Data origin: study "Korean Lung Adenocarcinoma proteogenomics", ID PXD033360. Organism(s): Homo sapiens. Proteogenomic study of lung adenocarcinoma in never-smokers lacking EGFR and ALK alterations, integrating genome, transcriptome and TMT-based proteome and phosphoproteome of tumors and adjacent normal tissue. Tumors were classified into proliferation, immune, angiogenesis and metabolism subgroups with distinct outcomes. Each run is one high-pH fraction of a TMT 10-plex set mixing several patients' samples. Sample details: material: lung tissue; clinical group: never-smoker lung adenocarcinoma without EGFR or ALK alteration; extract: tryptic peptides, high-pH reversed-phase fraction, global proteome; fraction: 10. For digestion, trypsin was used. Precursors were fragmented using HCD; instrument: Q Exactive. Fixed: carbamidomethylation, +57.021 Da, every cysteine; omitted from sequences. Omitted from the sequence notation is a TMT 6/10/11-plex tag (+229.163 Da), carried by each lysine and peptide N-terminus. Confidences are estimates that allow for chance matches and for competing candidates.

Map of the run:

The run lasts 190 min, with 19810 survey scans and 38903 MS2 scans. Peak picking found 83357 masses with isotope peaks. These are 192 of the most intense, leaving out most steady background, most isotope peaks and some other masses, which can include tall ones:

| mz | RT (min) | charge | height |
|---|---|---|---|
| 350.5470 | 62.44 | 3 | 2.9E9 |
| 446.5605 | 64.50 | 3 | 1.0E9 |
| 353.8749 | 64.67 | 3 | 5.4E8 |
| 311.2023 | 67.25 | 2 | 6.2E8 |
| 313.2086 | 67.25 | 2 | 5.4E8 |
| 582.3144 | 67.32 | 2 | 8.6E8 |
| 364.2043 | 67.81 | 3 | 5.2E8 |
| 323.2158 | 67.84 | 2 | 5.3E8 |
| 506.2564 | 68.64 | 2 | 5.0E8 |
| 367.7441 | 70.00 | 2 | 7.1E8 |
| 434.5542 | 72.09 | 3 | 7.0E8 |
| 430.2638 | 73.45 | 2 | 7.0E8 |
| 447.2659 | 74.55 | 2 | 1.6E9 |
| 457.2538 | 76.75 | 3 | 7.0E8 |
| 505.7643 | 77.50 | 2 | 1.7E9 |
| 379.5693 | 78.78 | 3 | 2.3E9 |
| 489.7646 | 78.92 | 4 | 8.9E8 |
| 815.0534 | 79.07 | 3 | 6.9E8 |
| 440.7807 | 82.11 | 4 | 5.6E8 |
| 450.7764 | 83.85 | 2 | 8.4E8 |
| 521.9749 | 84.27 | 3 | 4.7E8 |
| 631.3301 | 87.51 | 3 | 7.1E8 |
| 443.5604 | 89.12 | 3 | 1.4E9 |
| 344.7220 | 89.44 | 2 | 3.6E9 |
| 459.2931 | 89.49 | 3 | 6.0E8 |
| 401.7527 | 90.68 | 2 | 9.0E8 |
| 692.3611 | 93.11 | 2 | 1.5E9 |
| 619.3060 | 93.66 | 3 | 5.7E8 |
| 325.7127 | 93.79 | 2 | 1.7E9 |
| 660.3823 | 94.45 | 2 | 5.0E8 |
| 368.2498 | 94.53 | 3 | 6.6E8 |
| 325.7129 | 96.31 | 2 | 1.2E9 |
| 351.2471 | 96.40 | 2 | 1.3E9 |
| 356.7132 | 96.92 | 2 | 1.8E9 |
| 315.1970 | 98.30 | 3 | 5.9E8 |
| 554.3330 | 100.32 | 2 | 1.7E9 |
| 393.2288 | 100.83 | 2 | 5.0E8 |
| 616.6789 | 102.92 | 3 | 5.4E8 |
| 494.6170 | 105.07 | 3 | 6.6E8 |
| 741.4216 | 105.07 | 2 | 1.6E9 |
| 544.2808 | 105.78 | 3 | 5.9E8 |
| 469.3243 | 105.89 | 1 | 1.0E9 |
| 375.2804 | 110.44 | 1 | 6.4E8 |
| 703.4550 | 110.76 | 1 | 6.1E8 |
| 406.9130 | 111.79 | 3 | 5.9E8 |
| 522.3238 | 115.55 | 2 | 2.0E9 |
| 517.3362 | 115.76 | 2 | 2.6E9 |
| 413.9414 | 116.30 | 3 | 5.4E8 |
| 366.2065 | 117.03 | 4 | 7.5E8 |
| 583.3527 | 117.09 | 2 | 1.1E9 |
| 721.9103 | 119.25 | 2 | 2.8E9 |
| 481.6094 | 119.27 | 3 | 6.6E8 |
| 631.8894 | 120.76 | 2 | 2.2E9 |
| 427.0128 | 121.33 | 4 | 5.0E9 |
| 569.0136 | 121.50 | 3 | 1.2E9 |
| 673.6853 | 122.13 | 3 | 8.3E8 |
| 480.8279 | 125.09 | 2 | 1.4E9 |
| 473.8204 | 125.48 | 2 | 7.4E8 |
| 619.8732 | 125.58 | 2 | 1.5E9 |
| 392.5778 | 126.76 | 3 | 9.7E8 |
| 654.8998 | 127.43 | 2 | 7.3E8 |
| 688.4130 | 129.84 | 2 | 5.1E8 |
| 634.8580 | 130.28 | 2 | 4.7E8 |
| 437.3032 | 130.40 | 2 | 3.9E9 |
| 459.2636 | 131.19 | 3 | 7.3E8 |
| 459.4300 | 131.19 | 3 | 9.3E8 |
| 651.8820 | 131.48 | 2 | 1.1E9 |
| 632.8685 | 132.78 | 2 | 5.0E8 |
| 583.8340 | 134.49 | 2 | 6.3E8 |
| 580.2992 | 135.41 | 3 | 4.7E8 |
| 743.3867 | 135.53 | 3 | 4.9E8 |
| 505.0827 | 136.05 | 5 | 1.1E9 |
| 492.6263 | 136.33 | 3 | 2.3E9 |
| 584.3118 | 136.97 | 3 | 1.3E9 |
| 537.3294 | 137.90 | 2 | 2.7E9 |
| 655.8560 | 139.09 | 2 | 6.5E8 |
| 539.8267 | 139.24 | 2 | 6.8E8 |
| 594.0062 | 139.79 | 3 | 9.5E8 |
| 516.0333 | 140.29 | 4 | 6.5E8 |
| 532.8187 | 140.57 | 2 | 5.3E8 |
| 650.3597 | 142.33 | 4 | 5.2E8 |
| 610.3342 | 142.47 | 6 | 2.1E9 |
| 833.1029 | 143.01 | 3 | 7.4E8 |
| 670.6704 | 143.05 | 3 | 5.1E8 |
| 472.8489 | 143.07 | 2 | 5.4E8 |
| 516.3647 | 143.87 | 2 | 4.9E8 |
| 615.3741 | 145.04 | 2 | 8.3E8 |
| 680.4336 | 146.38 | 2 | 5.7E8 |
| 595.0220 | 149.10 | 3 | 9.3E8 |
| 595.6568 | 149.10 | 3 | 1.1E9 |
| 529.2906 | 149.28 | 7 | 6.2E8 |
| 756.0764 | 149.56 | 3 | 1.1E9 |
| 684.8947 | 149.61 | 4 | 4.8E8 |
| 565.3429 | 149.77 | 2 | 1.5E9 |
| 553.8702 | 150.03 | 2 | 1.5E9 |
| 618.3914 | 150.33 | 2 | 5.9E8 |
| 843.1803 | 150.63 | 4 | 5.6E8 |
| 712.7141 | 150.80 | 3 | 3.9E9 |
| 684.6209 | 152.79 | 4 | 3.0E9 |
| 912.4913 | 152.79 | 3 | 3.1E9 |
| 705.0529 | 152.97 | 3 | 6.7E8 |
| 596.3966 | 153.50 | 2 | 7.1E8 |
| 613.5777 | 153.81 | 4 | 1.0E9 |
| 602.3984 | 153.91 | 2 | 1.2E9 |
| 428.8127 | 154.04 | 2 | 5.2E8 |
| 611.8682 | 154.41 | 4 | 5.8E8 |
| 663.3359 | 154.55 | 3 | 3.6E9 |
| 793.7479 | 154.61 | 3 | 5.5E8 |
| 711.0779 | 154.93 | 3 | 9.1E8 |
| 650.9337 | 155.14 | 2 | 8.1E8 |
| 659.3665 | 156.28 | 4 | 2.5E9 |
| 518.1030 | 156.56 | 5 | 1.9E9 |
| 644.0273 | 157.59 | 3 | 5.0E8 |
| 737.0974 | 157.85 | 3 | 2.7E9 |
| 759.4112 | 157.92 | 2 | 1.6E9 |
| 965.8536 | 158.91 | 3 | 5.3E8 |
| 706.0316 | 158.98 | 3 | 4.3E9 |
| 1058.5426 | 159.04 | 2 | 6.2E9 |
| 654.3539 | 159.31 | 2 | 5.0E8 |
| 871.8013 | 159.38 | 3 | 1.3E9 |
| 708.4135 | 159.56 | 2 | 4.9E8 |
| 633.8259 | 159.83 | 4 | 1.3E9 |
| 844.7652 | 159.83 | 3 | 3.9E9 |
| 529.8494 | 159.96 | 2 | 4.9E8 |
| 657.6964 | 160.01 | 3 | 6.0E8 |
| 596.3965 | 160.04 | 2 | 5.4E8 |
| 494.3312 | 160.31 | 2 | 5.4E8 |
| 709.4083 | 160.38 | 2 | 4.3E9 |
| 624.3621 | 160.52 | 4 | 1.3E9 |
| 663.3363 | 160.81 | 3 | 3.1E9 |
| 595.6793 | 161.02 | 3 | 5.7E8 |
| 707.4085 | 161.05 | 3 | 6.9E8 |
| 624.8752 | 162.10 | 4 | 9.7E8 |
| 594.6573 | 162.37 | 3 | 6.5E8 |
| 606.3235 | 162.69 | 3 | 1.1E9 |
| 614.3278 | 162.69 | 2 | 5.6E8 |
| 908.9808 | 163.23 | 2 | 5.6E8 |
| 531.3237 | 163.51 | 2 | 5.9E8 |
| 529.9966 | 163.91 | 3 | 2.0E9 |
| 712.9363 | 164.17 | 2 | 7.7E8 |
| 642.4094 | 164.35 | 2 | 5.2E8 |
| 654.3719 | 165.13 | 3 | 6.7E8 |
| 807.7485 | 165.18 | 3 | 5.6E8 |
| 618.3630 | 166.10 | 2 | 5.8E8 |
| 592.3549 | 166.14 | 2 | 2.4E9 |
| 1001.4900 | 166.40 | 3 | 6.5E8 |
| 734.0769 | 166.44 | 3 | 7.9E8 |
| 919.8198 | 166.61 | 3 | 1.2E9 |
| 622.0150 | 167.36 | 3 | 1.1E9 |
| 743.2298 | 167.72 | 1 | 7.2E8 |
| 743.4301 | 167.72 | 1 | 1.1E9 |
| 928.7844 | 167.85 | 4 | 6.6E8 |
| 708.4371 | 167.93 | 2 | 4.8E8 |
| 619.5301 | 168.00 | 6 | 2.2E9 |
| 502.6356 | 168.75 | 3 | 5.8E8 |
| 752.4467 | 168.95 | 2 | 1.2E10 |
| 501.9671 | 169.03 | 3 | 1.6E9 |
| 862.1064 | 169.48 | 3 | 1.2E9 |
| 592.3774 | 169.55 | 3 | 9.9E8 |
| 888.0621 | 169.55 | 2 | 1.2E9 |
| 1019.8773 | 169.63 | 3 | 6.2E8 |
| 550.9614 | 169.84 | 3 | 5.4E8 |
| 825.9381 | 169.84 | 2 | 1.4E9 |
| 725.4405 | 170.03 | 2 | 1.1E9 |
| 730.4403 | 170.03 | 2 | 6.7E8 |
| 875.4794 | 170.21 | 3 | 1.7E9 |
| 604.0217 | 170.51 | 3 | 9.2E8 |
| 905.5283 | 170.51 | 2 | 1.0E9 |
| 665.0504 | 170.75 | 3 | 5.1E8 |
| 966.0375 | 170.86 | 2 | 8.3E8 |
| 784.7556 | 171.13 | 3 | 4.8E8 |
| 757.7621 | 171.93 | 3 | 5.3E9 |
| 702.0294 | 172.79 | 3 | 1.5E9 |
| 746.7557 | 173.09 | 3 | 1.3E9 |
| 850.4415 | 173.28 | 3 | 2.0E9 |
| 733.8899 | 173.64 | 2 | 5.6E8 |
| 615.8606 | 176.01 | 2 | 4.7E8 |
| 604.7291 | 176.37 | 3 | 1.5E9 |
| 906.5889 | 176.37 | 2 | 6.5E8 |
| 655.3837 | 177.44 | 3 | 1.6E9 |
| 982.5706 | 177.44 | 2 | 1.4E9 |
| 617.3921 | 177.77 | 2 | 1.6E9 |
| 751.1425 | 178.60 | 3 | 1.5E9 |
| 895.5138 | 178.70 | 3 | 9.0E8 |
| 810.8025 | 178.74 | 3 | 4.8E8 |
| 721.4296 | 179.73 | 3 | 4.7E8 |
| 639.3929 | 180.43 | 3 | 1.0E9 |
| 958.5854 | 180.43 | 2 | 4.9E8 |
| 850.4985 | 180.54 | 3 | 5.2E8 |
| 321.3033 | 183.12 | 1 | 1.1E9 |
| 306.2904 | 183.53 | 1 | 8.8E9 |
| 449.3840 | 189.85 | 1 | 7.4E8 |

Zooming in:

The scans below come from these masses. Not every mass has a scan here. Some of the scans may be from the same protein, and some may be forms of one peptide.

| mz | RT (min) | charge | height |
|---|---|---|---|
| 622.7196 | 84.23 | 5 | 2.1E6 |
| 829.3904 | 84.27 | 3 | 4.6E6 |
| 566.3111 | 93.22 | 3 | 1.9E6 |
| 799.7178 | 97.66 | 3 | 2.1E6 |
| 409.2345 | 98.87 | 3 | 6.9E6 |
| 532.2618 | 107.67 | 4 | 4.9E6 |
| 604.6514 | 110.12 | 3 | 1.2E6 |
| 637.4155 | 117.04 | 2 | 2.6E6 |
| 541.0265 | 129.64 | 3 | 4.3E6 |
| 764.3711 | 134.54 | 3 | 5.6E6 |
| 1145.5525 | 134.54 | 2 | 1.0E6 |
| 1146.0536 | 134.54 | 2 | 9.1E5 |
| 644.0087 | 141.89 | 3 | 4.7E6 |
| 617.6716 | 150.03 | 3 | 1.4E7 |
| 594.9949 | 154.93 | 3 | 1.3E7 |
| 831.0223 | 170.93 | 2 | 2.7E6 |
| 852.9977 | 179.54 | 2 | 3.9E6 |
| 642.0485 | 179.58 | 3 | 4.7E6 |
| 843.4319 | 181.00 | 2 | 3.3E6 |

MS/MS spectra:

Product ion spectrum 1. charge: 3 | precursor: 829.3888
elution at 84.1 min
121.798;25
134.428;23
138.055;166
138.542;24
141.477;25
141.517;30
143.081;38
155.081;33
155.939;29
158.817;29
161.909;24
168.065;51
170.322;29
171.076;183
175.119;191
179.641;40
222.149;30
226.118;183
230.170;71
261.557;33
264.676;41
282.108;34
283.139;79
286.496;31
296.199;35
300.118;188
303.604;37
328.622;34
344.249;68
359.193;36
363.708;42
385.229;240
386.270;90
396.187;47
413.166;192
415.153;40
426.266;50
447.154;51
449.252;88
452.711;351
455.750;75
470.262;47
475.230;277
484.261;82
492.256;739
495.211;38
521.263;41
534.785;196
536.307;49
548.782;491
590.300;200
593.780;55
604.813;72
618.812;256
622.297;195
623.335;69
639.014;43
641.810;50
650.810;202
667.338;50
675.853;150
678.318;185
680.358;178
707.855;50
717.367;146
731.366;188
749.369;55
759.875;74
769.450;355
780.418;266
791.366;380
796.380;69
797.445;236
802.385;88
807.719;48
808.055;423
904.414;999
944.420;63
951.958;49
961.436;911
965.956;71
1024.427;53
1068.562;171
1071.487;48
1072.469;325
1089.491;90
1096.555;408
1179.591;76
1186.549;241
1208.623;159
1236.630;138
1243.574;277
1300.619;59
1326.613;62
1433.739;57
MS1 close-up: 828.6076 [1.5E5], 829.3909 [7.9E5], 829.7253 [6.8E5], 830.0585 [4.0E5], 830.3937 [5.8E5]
Marked peaks:
904.414  y8
961.436  y9
492.256  y4
548.782  b9++
808.055  precursor-CH4SO+++
1096.555  b9
791.366  y7
769.450  a6
452.711  y8++
1072.469  y10-NH3
475.230  y4-NH3
1243.574  precursor++
780.418  b6-NH3
1186.549  y11
797.445  b6
650.810  b11++
622.297  b10++
413.166  P(+15.99)P(+15.99)GE internal
175.119  y1
300.118  P(+15.99)GE internal
678.318  y6
171.076  GP(+15.99) internal
226.118  PQ internal
1068.562  a9
1089.491  y10
386.270  b1
484.261  b8++
283.139  GPQ internal
1179.591  b10-CH4SO
455.750  b7++
230.170  cleaved tag
1326.613  y13-CH4SO
1300.619  b11
593.780  y11++
447.154  P(+15.99)GEM(+15.99) internal
641.810  b11-H2O++
426.266  b2-NH3
1071.487  y10-H2O
396.187  y7++
363.708  b5++
143.081  GP(+15.99)-CO internal
282.108  P(+15.99)GE-H2O internal
155.081  GP internal
222.149  b2++
Match: RGP(+15.99)P(+15.99)GAP(+15.99)GEM(+15.99)GPQGP(+15.99)P(+15.99)GEP(+15.99)GFR - medium, 75%

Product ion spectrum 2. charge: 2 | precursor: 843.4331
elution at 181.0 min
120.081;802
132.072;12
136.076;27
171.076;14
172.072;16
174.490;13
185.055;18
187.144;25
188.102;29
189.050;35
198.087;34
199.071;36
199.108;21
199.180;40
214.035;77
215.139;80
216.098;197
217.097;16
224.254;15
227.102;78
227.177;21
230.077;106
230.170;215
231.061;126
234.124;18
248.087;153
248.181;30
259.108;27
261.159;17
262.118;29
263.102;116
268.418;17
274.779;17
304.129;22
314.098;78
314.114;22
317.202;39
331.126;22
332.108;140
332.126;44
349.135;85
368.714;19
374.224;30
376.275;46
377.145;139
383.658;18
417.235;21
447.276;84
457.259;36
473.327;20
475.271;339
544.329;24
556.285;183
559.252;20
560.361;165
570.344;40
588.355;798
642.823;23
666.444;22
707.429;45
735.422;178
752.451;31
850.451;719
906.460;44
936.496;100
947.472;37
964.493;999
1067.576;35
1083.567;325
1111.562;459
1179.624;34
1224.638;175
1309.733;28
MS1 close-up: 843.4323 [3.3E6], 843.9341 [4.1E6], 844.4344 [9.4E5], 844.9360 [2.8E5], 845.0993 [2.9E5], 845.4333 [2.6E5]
Marked peaks:
964.493  b7
120.081  imm(F)
588.355  b4
850.451  b6
1111.562  b8
475.271  b3
1083.567  a8
230.170  cleaved tag
216.098  TN internal
735.422  b5
1224.638  b9
560.361  a4
248.087  y2
332.108  y3-NH3
377.145  FDN internal
231.061  y2-NH3
263.102  FD internal
230.077  y2-H2O
936.496  a7
349.135  y3
447.276  a3
215.139  TI internal
707.429  a5
570.344  b4-H2O
199.180  LI-CO internal
317.202  b1
947.472  b7-NH3
457.259  b3-H2O
198.087  TN-H2O internal
374.224  b2
262.118  NF internal
188.102  TN-CO internal
187.144  TI-CO internal
331.126  y3-H2O
227.177  LI internal
234.124  NF-CO internal
261.159  IF internal
Match: SGTIFDNFLITND - high, 99%

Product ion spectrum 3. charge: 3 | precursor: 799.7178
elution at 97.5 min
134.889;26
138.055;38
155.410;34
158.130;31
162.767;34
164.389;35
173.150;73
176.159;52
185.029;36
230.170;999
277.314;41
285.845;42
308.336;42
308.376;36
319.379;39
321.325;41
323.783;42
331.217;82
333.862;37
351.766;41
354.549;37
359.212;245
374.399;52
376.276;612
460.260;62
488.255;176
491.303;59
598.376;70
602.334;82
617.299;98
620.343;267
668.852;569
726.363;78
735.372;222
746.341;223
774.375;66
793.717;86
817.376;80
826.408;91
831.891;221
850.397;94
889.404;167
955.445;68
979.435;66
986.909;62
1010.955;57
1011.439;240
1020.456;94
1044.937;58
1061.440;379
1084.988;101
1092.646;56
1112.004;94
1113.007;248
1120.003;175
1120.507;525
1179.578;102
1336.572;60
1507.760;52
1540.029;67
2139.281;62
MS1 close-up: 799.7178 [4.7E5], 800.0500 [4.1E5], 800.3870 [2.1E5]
Marked peaks:
230.170  cleaved tag
376.276  y1
668.852  y7++
1061.440  b7
620.343  y3
359.212  b1
1011.439  b13++
746.341  b4
735.372  y4
831.891  b10++
488.255  b2
889.404  b11++
617.299  b3
850.397  y5
826.408  y10++
793.717  precursor-H2O+++
602.334  y3-H2O
331.217  a1
817.376  b5
726.363  y8++
955.445  y12++
774.375  b9++
979.435  y6
460.260  a2
491.303  y2
1010.955  y13-H2O++
Match: EEEEAEDKEDDEDK - high, 99%

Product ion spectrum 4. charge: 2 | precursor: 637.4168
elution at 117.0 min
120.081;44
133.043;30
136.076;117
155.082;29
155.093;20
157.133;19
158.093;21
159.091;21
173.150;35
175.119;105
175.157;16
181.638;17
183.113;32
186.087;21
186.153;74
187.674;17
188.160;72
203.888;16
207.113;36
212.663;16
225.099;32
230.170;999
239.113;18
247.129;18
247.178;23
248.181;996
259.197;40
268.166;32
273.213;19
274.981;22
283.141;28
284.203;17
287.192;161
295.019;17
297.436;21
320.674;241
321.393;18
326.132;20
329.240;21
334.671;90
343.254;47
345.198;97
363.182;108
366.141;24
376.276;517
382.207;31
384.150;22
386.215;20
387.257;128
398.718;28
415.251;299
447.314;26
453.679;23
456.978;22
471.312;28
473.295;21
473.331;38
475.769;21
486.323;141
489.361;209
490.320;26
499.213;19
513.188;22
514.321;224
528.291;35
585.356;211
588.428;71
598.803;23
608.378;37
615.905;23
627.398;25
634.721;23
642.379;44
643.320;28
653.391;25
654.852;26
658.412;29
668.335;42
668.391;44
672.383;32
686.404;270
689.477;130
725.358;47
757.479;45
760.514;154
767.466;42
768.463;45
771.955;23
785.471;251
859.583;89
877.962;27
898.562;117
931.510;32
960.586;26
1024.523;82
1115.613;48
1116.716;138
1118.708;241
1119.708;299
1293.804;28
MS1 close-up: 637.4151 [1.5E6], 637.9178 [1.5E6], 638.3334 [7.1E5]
Marked peaks:
230.170  cleaved tag
376.276  y1
415.251  b2
686.404  b5
785.471  b6
514.321  b3
585.356  b4
489.361  y2
287.192  b1
760.514  y5
486.323  a3
689.477  y4
387.257  a2
898.562  b7
859.583  y6
588.428  y3
757.479  a6
668.391  b5-H2O
767.466  b6-H2O
259.197  a1
658.412  a5
Match: GQVATVIK - high, 99%

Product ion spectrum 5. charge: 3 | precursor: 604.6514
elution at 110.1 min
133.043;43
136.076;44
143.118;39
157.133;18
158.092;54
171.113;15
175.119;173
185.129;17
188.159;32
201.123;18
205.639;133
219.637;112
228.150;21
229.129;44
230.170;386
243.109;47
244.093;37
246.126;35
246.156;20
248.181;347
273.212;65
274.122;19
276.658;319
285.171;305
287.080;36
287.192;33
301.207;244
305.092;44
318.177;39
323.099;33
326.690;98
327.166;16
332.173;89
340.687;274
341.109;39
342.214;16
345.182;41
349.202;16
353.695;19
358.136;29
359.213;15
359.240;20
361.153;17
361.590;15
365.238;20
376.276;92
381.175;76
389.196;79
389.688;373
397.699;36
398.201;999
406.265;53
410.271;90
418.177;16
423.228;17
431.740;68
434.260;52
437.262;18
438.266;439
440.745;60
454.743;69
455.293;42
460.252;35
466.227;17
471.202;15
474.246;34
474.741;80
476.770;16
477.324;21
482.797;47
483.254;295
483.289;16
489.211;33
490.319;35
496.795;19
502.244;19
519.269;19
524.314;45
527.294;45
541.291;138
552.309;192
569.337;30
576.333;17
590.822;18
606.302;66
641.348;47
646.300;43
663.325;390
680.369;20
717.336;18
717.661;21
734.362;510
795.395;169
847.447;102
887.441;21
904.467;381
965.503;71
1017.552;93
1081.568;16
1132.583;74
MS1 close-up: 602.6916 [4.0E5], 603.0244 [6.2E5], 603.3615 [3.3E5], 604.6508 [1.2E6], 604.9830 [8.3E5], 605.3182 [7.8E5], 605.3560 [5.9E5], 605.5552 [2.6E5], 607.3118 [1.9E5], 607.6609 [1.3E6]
Marked peaks:
398.201  b5++
734.362  y7
438.266  b2
663.325  y6
230.170  cleaved tag
904.467  y9
389.688  b5-NH3++
276.658  b3++
483.254  b7++
340.687  b4++
301.207  b1
552.309  b3
175.119  y1
795.395  b5
219.637  b2++
847.447  y8
1017.552  y10
410.271  a2
332.173  b4-NH3++
474.741  b7-NH3++
389.196  b5-H2O++
1132.583  y11
965.503  b7
454.743  b6++
606.302  y5
273.212  a1
158.092  y1-NH3
243.109  NQ internal
524.314  a3
229.129  y2-NH3
305.092  GSC internal
646.300  y6-NH3
133.043  imm(C(cam))
143.118  LG-CO internal
244.093  QD internal
287.080  GSC-H2O internal
246.126  CL-CO internal
474.246  b7-H2O++
358.136  NQD internal
887.441  y9-NH3
246.156  y2
359.240  y3
680.369  b4
502.244  y4-NH3
519.269  y4
274.122  CL internal
717.336  y7-NH3
157.133  LA-CO internal
361.153  SCL internal
185.129  LA internal
418.177  GSCL internal
342.214  y3-NH3
171.113  LG internal
Match: AHNQDLGLAGSCLAR - high, 99%

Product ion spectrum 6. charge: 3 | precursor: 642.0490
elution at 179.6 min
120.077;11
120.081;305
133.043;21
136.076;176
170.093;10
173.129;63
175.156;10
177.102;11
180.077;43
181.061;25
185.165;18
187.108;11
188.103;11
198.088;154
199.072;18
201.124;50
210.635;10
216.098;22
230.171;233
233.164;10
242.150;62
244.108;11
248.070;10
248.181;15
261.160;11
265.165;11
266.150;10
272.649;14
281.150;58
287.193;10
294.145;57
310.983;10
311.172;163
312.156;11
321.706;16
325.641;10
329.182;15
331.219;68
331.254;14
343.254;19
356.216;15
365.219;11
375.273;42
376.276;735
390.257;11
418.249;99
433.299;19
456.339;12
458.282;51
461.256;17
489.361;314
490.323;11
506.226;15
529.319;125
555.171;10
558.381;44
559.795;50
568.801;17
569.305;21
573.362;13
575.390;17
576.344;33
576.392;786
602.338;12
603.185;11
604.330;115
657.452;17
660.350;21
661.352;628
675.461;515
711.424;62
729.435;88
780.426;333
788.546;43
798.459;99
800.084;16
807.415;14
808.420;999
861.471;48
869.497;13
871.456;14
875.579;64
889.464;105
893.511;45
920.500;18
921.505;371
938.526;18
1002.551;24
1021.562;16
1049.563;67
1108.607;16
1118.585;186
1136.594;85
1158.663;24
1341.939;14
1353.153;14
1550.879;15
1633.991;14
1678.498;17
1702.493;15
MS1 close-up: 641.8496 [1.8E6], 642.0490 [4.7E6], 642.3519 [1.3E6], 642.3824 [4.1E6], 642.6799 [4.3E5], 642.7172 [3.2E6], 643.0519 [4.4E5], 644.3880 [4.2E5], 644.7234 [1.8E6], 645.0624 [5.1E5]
Marked peaks:
808.420  b5
576.392  y3
376.276  y1
661.352  b4
675.461  y4
921.505  b6
780.426  a5
489.361  y2
120.081  imm(F)
230.171  cleaved tag
1118.585  b8-H2O
311.172  LQS-H2O internal
198.088  QS-H2O internal
604.330  b3
418.249  b2
1136.594  b8
331.219  b1
1049.563  b7
875.579  y6
173.129  SL-CO internal
242.150  LQ internal
201.124  SL internal
893.511  a6
558.381  y3-H2O
788.546  y5
216.098  QS internal
657.452  y4-H2O
1021.562  a7
1108.607  a8
329.182  LQS internal
188.103  QS-CO internal
244.108  WG internal
261.160  FL internal
390.257  a2
187.108  VS internal
233.164  FL-CO internal
Match: TSWGFLQSLVSIK - high, 99%

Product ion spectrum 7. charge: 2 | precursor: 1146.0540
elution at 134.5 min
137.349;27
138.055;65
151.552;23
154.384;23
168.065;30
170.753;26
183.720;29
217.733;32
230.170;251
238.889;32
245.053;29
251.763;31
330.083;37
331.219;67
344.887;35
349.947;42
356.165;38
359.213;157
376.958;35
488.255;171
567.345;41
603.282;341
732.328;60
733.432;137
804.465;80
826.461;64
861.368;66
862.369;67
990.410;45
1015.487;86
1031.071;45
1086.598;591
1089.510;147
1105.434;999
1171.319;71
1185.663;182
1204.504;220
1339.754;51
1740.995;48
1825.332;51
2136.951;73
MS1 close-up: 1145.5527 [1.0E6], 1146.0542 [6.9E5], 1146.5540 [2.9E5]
Marked peaks:
1105.434  b7
1086.598  y8
603.282  b3
230.170  cleaved tag
1204.504  b8
1185.663  y9
488.255  b2
359.213  b1
733.432  y4
1015.487  b14++
804.465  y5
862.369  b5 M+1
331.219  a1
861.368  b5
826.461  PGQAKD internal
732.328  b4
990.410  b6
Match: EEDEEEDVPGQAKDEL selected as M+1 - high, 99%

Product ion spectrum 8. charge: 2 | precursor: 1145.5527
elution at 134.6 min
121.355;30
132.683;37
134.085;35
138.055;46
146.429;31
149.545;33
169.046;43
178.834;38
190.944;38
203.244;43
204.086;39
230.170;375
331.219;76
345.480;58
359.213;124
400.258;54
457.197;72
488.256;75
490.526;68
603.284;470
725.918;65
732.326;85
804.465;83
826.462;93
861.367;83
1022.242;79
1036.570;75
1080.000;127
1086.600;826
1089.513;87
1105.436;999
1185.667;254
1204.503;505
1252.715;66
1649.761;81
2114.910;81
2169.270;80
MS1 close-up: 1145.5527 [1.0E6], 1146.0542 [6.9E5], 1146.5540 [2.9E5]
Marked peaks:
1105.436  b7
1086.600  y8
1204.503  b8
603.284  b3
230.170  cleaved tag
1185.667  y9
1080.000  b15++
359.213  b1
826.462  PGQAKD internal
732.326  b4
861.367  b5
804.465  y5
331.219  a1
488.256  b2
Match: EEDEEEDVPGQAKDEL - high, 99%

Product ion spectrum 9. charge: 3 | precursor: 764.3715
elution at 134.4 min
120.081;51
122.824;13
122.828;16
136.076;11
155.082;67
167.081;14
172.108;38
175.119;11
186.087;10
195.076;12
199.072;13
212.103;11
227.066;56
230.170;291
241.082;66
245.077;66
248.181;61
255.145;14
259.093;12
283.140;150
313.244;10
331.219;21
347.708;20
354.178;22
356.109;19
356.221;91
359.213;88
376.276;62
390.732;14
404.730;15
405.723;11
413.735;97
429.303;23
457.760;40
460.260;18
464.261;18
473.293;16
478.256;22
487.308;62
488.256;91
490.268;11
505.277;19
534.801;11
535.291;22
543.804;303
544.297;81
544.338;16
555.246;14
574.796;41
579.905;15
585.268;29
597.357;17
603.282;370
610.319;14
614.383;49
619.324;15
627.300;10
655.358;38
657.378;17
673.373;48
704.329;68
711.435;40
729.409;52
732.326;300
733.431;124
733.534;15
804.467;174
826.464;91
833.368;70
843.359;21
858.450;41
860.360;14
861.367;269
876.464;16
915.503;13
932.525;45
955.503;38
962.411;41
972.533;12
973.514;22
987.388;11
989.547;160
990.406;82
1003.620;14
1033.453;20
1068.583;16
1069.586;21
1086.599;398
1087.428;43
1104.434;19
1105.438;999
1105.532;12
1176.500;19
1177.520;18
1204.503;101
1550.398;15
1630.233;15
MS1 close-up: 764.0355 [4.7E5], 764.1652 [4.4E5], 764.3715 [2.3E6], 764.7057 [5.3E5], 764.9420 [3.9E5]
Marked peaks:
1105.438  b7
1086.599  y8
603.282  b3
543.804  y8++
732.326  b4
230.170  cleaved tag
861.367  b5
804.467  y5
989.547  y7
283.140  PGQ internal
733.431  y4
1204.503  b8
488.256  b2
826.464  PGQAKD internal
359.213  b1
990.406  b6
833.368  a5
704.329  a4
155.082  PG internal
245.077  ED internal
241.082  EE-H2O internal
227.066  ED-H2O internal
614.383  GQAK internal
673.373  AKDE internal
932.525  y6
1087.428  b7-H2O
962.411  a6
457.760  y6-H2O++
711.435  PGQAK internal
585.268  b3-H2O
429.303  AK internal
535.291  y8-NH3++
354.178  PGQA internal
843.359  b5-H2O
1069.586  y8-H2O M+1
331.219  a1
460.260  a2
1068.583  y8-H2O
473.293  KD internal
915.503  y6-NH3
259.093  EE internal
534.801  y8-H2O++
186.087  GQ internal
Match: EEDEEEDVPGQAKDEL selected as M+1 - high, 99%

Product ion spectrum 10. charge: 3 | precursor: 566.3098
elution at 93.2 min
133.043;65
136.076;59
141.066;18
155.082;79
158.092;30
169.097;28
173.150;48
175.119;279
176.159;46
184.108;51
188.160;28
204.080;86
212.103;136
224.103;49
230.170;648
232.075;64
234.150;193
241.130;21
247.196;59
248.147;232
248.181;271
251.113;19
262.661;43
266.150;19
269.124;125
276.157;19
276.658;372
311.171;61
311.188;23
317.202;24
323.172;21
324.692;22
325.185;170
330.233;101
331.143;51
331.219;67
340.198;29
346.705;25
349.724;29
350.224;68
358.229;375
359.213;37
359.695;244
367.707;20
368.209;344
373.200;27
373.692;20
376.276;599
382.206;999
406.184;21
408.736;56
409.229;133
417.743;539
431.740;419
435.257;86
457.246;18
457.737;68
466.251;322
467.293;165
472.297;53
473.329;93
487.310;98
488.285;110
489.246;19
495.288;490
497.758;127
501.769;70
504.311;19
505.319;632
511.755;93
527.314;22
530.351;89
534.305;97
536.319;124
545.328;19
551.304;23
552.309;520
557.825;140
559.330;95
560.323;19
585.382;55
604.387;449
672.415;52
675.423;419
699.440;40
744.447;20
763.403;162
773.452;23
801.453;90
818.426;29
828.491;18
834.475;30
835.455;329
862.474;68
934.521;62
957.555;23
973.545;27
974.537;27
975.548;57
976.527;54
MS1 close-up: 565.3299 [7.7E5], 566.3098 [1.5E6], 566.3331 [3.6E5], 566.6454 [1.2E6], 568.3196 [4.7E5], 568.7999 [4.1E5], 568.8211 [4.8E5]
Marked peaks:
382.206  b5++
230.170  cleaved tag
505.319  y2
376.276  y1
552.309  b3
495.288  b2
604.387  y3
675.423  y4
431.740  b6++
358.229  b1
276.658  b3++
835.455  y5
248.147  b2++
325.185  b4++
467.293  a2
763.403  b5
212.103  PN internal
269.124  GPN internal
330.233  a1
487.310  y2-H2O
511.755  b7++
204.080  CA-CO internal
155.082  GP internal
862.474  b6
133.043  imm(C(cam))
232.075  CA internal
934.521  y6
311.171  PNV internal
184.108  PN-CO internal
331.143  VCA internal
834.475  a6
818.426  y5-NH3
373.200  b5-H2O++
406.184  HGPN internal
373.692  b5-NH3++
Match: QHGPNVCAVQ(+0.98)K - high, 99%

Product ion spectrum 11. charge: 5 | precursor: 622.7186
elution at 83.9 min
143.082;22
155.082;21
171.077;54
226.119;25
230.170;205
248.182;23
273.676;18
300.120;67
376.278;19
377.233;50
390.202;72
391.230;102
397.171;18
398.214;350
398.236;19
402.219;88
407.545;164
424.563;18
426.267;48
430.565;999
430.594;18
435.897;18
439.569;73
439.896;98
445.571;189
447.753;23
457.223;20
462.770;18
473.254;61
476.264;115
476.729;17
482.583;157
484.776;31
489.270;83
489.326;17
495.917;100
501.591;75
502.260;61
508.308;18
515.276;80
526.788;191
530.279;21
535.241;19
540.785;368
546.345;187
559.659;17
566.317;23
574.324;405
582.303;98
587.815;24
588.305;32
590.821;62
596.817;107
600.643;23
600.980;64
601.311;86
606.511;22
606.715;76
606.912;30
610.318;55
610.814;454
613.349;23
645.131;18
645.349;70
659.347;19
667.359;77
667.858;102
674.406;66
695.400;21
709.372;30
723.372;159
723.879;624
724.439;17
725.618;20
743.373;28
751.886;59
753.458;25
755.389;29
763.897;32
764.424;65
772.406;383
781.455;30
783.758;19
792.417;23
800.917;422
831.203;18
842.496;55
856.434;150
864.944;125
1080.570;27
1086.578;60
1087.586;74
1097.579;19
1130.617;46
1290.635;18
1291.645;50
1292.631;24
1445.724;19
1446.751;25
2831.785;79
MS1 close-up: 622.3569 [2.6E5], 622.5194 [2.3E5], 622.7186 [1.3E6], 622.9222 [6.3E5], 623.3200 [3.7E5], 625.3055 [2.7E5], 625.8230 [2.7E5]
Marked peaks:
723.879  y12++
800.917  y14++
574.324  y9++
772.406  y13++
540.785  b9++
398.214  RGAP(+15.99) internal
230.170  cleaved tag
546.345  y3
856.434  y15-NH3++
864.944  y15++
476.264  b8++
391.230  b6++
667.858  y11++ M+1
515.276  y13+++
667.359  y11++
300.120  P(+15.99)GE internal
674.406  y5
764.424  b6-NH3
426.267  b2-NH3
1130.617  y9-NH3
763.897  y13-NH3++
781.455  b6
1080.570  b9
1446.751  y12
753.458  a6
447.753  b7++
1445.724  b13-CH4SO
376.278  y1
397.171  PP(+15.99)GE internal
273.676  y3++
Match: RGPP(+15.99)GAP(+15.99)GEM(+15.99)GPQGPP(+15.99)GEP(+15.99)GFRGAP(+15.99)GK - low, 60%; else RGPP(+15.99)GAP(+15.99)GEMGP(+15.99)QGPP(+15.99)GEP(+15.99)GFRGAP(+15.99)GK - very low, 5%

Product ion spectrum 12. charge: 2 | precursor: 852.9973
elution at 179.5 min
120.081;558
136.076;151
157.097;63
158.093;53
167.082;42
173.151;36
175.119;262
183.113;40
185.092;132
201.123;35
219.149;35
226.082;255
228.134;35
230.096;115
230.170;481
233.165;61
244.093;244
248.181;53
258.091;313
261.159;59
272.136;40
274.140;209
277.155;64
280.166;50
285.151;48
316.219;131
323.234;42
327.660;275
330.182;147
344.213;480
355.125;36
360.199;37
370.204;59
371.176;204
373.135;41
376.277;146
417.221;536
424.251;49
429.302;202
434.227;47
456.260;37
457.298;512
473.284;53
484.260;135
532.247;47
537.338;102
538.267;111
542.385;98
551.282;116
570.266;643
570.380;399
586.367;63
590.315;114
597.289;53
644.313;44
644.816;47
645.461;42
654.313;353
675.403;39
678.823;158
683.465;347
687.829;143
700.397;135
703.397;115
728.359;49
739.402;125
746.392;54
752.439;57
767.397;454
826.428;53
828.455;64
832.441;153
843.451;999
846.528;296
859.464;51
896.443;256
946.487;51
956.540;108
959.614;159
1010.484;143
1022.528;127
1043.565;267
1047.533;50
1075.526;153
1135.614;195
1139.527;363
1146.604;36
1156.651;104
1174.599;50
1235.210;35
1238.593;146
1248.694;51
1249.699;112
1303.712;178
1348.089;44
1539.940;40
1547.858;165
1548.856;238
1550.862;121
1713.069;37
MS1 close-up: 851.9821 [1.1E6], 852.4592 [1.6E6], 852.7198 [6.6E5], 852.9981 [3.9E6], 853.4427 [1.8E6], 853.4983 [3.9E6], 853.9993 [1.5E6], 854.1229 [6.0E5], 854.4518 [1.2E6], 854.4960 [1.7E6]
Marked peaks:
417.221  y3
457.298  b2
230.170  cleaved tag
344.213  b1
570.380  b3
683.465  b4
846.528  b5
175.119  y1
429.302  a2
1135.614  y9
959.614  b6
136.076  imm(Y)
316.219  a1
1022.528  y8
542.385  a3
158.093  y1-NH3
1248.694  y10
859.464  y7
532.247  y4
272.136  y2-NH3
Match: NLILYLLTDQNR - high, 99%

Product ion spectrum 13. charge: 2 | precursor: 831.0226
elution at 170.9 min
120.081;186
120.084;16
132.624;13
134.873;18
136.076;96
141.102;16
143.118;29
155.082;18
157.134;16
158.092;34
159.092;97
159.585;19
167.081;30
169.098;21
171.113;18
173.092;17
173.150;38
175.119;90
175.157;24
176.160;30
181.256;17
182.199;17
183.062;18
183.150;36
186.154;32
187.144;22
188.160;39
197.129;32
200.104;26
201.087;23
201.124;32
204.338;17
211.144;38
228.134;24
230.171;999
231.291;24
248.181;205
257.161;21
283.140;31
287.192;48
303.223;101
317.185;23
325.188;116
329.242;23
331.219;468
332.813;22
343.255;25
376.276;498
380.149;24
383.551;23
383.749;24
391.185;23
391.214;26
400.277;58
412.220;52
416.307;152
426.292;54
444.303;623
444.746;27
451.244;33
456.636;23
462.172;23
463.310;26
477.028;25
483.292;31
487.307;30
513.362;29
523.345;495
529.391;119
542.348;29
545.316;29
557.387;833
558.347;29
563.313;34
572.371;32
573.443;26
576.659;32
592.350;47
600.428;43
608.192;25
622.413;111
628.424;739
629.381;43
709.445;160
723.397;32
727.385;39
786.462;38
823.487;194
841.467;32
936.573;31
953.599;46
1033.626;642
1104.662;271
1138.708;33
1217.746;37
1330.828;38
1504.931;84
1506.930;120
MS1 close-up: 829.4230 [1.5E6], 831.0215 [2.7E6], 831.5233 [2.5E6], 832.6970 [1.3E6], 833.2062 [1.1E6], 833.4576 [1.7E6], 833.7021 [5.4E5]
Marked peaks:
230.171  cleaved tag
557.387  b3
628.424  b4
1033.626  y7
444.303  b2
376.276  y1
523.345  y2
331.219  b1
1104.662  y8
823.487  y5
120.081  imm(F)
709.445  y4
416.307  a2
529.391  a3
325.188  PLN internal
622.413  y3
303.223  a1
426.292  b2-H2O
412.220  PLNS internal
600.428  a4
1330.828  y10
211.144  PL internal
1217.746  y9
183.150  PL-CO internal
1138.708  b9
936.573  y6
228.134  LN internal
169.098  AP internal
141.102  AP-CO internal
Match: TLLAPLNSVFK - high, 99%

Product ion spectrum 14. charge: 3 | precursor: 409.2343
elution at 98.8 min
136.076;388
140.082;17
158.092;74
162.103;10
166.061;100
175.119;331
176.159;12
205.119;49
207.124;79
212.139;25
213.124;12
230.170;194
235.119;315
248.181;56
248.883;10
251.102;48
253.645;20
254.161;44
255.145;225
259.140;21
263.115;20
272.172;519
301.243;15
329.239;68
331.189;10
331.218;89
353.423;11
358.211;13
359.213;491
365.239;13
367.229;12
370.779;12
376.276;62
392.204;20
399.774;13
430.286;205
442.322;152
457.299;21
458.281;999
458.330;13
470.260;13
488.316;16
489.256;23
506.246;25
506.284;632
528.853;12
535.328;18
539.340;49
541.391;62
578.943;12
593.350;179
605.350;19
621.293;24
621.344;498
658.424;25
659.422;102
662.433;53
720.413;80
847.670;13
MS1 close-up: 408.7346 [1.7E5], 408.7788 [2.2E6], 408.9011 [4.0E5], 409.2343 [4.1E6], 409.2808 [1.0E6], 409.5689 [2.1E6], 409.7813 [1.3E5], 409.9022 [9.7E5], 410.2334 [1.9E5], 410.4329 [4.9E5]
Marked peaks:
458.281  b2
506.284  y4
272.172  y2
621.344  b3
359.213  b1
136.076  imm(Y)
175.119  y1
235.119  PH internal
255.145  y2-NH3
430.286  a2
230.170  cleaved tag
593.350  a3
331.218  a1
720.413  b4
207.124  PH-CO internal
158.092  y1-NH3
205.119  y3++
254.161  y2-H2O
489.256  y4-NH3
392.204  y3-NH3
253.645  y4++
605.350  y5
Match: EVYVPHPR - high, 99%

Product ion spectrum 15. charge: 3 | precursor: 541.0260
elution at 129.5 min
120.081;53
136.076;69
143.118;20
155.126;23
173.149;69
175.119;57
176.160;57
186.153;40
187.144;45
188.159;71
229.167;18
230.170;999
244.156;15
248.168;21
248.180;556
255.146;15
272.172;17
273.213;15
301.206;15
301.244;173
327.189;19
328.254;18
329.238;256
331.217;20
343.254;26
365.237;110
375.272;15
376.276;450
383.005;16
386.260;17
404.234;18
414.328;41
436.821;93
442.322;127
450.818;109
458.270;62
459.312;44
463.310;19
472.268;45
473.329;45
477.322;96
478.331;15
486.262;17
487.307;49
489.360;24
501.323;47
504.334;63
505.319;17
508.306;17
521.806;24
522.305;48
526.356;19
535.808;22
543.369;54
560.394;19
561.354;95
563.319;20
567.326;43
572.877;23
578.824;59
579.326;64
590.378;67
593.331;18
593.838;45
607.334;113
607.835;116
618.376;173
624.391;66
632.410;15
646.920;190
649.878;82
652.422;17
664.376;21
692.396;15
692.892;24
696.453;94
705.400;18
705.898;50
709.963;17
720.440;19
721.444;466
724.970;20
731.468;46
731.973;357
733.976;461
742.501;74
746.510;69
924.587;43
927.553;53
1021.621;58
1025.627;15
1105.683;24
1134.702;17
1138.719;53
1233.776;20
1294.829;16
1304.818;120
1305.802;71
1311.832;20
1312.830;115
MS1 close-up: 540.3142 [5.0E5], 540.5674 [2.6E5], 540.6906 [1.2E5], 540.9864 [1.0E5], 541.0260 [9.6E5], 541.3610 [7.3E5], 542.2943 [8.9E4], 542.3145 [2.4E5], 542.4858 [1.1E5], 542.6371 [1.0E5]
Marked peaks:
230.170  cleaved tag
721.444  y4
376.276  y1
329.238  b1
646.920  y7++
301.244  a1
442.322  b2
450.818  b4++
477.322  y2
590.378  y6++
624.391  y3
543.369  b3
120.081  imm(F)
459.312  y2-H2O
414.328  a2
572.877  b6++
Match: VITKPFTK - high, 99%

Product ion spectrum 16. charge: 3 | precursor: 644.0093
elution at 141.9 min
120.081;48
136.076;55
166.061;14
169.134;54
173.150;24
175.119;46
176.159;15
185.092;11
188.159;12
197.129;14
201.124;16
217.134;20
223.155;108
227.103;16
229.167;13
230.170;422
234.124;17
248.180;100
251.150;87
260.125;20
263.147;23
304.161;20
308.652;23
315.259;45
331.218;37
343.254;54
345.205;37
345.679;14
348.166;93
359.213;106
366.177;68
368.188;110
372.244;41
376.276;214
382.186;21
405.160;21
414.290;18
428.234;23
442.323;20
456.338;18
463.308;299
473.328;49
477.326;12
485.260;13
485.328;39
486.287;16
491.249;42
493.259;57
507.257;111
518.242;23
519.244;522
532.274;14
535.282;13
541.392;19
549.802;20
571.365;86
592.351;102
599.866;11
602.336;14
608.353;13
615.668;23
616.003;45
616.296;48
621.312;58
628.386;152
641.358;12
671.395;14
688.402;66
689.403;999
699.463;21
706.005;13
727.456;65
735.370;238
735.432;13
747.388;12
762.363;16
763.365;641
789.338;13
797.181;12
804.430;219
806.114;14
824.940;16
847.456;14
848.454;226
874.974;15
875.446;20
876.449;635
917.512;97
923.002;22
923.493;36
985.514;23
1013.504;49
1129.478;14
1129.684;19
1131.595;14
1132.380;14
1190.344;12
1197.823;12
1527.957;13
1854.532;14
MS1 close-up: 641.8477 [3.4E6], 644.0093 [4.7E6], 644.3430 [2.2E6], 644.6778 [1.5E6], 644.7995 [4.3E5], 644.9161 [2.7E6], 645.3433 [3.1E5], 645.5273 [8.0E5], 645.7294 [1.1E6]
Marked peaks:
689.403  y4
763.365  b4
876.449  b5
519.244  b2
230.170  cleaved tag
463.308  y2
735.370  a4
848.454  a5
804.430  y5
376.276  y1
507.257  b6++
223.155  y2-H2O++
359.213  b1
592.351  y3
917.512  y6
251.150  LH internal
366.177  HID internal
621.312  b8++
1013.504  b6
616.296  b3
120.081  imm(F)
491.249  a2
345.205  y4++
331.218  a1
518.242  CPFL internal
985.514  a6
405.160  CPF internal
227.103  PE internal
671.395  y4-H2O
608.353  PFLHI internal
Match: ECPFLHIDPESK - high, 99%

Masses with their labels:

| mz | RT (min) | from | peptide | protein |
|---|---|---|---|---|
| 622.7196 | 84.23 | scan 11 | RGPP(+15.99)GAP(+15.99)GEM(+15.99)GPQGPP(+15.99)GEP(+15.99)GFRGAP(+15.99)GK (uncertain) | COL4A2, if the peptide is right |
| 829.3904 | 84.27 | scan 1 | RGP(+15.99)P(+15.99)GAP(+15.99)GEM(+15.99)GPQGP(+15.99)P(+15.99)GEP(+15.99)GFR (uncertain) | COL4A2, if the peptide is right |
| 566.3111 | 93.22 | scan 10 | QHGPNVCAVQ(+0.98)K | TGFBI |
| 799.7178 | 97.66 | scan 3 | EEEEAEDKEDDEDK | CALR |
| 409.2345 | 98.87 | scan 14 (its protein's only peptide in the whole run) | EVYVPHPR | MRPL27 (rests on one peptide) |
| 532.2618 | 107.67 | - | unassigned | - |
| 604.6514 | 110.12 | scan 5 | AHNQDLGLAGSCLAR | COL4A2 |
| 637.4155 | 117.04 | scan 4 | GQVATVIK | SLC34A2 |
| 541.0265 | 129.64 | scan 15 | VITKPFTK | SLC34A2 |
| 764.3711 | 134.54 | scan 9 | EEDEEEDVPGQAKDEL selected as M+1 | CALR |
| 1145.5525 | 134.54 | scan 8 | EEDEEEDVPGQAKDEL | CALR |
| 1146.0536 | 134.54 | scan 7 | EEDEEEDVPGQAKDEL selected as M+1 | CALR |
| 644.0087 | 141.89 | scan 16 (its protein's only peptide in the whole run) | ECPFLHIDPESK | CPSF4 (rests on one peptide) |
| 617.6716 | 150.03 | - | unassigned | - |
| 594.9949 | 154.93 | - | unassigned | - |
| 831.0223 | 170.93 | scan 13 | TLLAPLNSVFK | TGFBI |
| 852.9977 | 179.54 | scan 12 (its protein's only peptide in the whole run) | NLILYLLTDQNR | PAN3 (rests on one peptide) |
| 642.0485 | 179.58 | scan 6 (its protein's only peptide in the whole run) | TSWGFLQSLVSIK | ZNF281 (rests on one peptide) |
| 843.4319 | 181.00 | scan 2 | SGTIFDNFLITND | CALR |

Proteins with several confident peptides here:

- Scans 2, 3, 7, 8 and 9: 3 peptides of Calreticulin (CALR, P27797). These scans cover residues 323-335, 378-391 and 402-417 of its 417 residues.
- Scans 4 and 15: 2 peptides of Sodium-dependent phosphate transport protein 2B (SLC34A2, O95436). These scans cover residues 266-273 and 393-400 of its 690 residues.
- Scans 10 and 13: 2 peptides of Transforming growth factor-beta-induced protein ig-h3 (TGFBI, Q15582). These scans cover residues 43-53 and 411-421 of its 683 residues.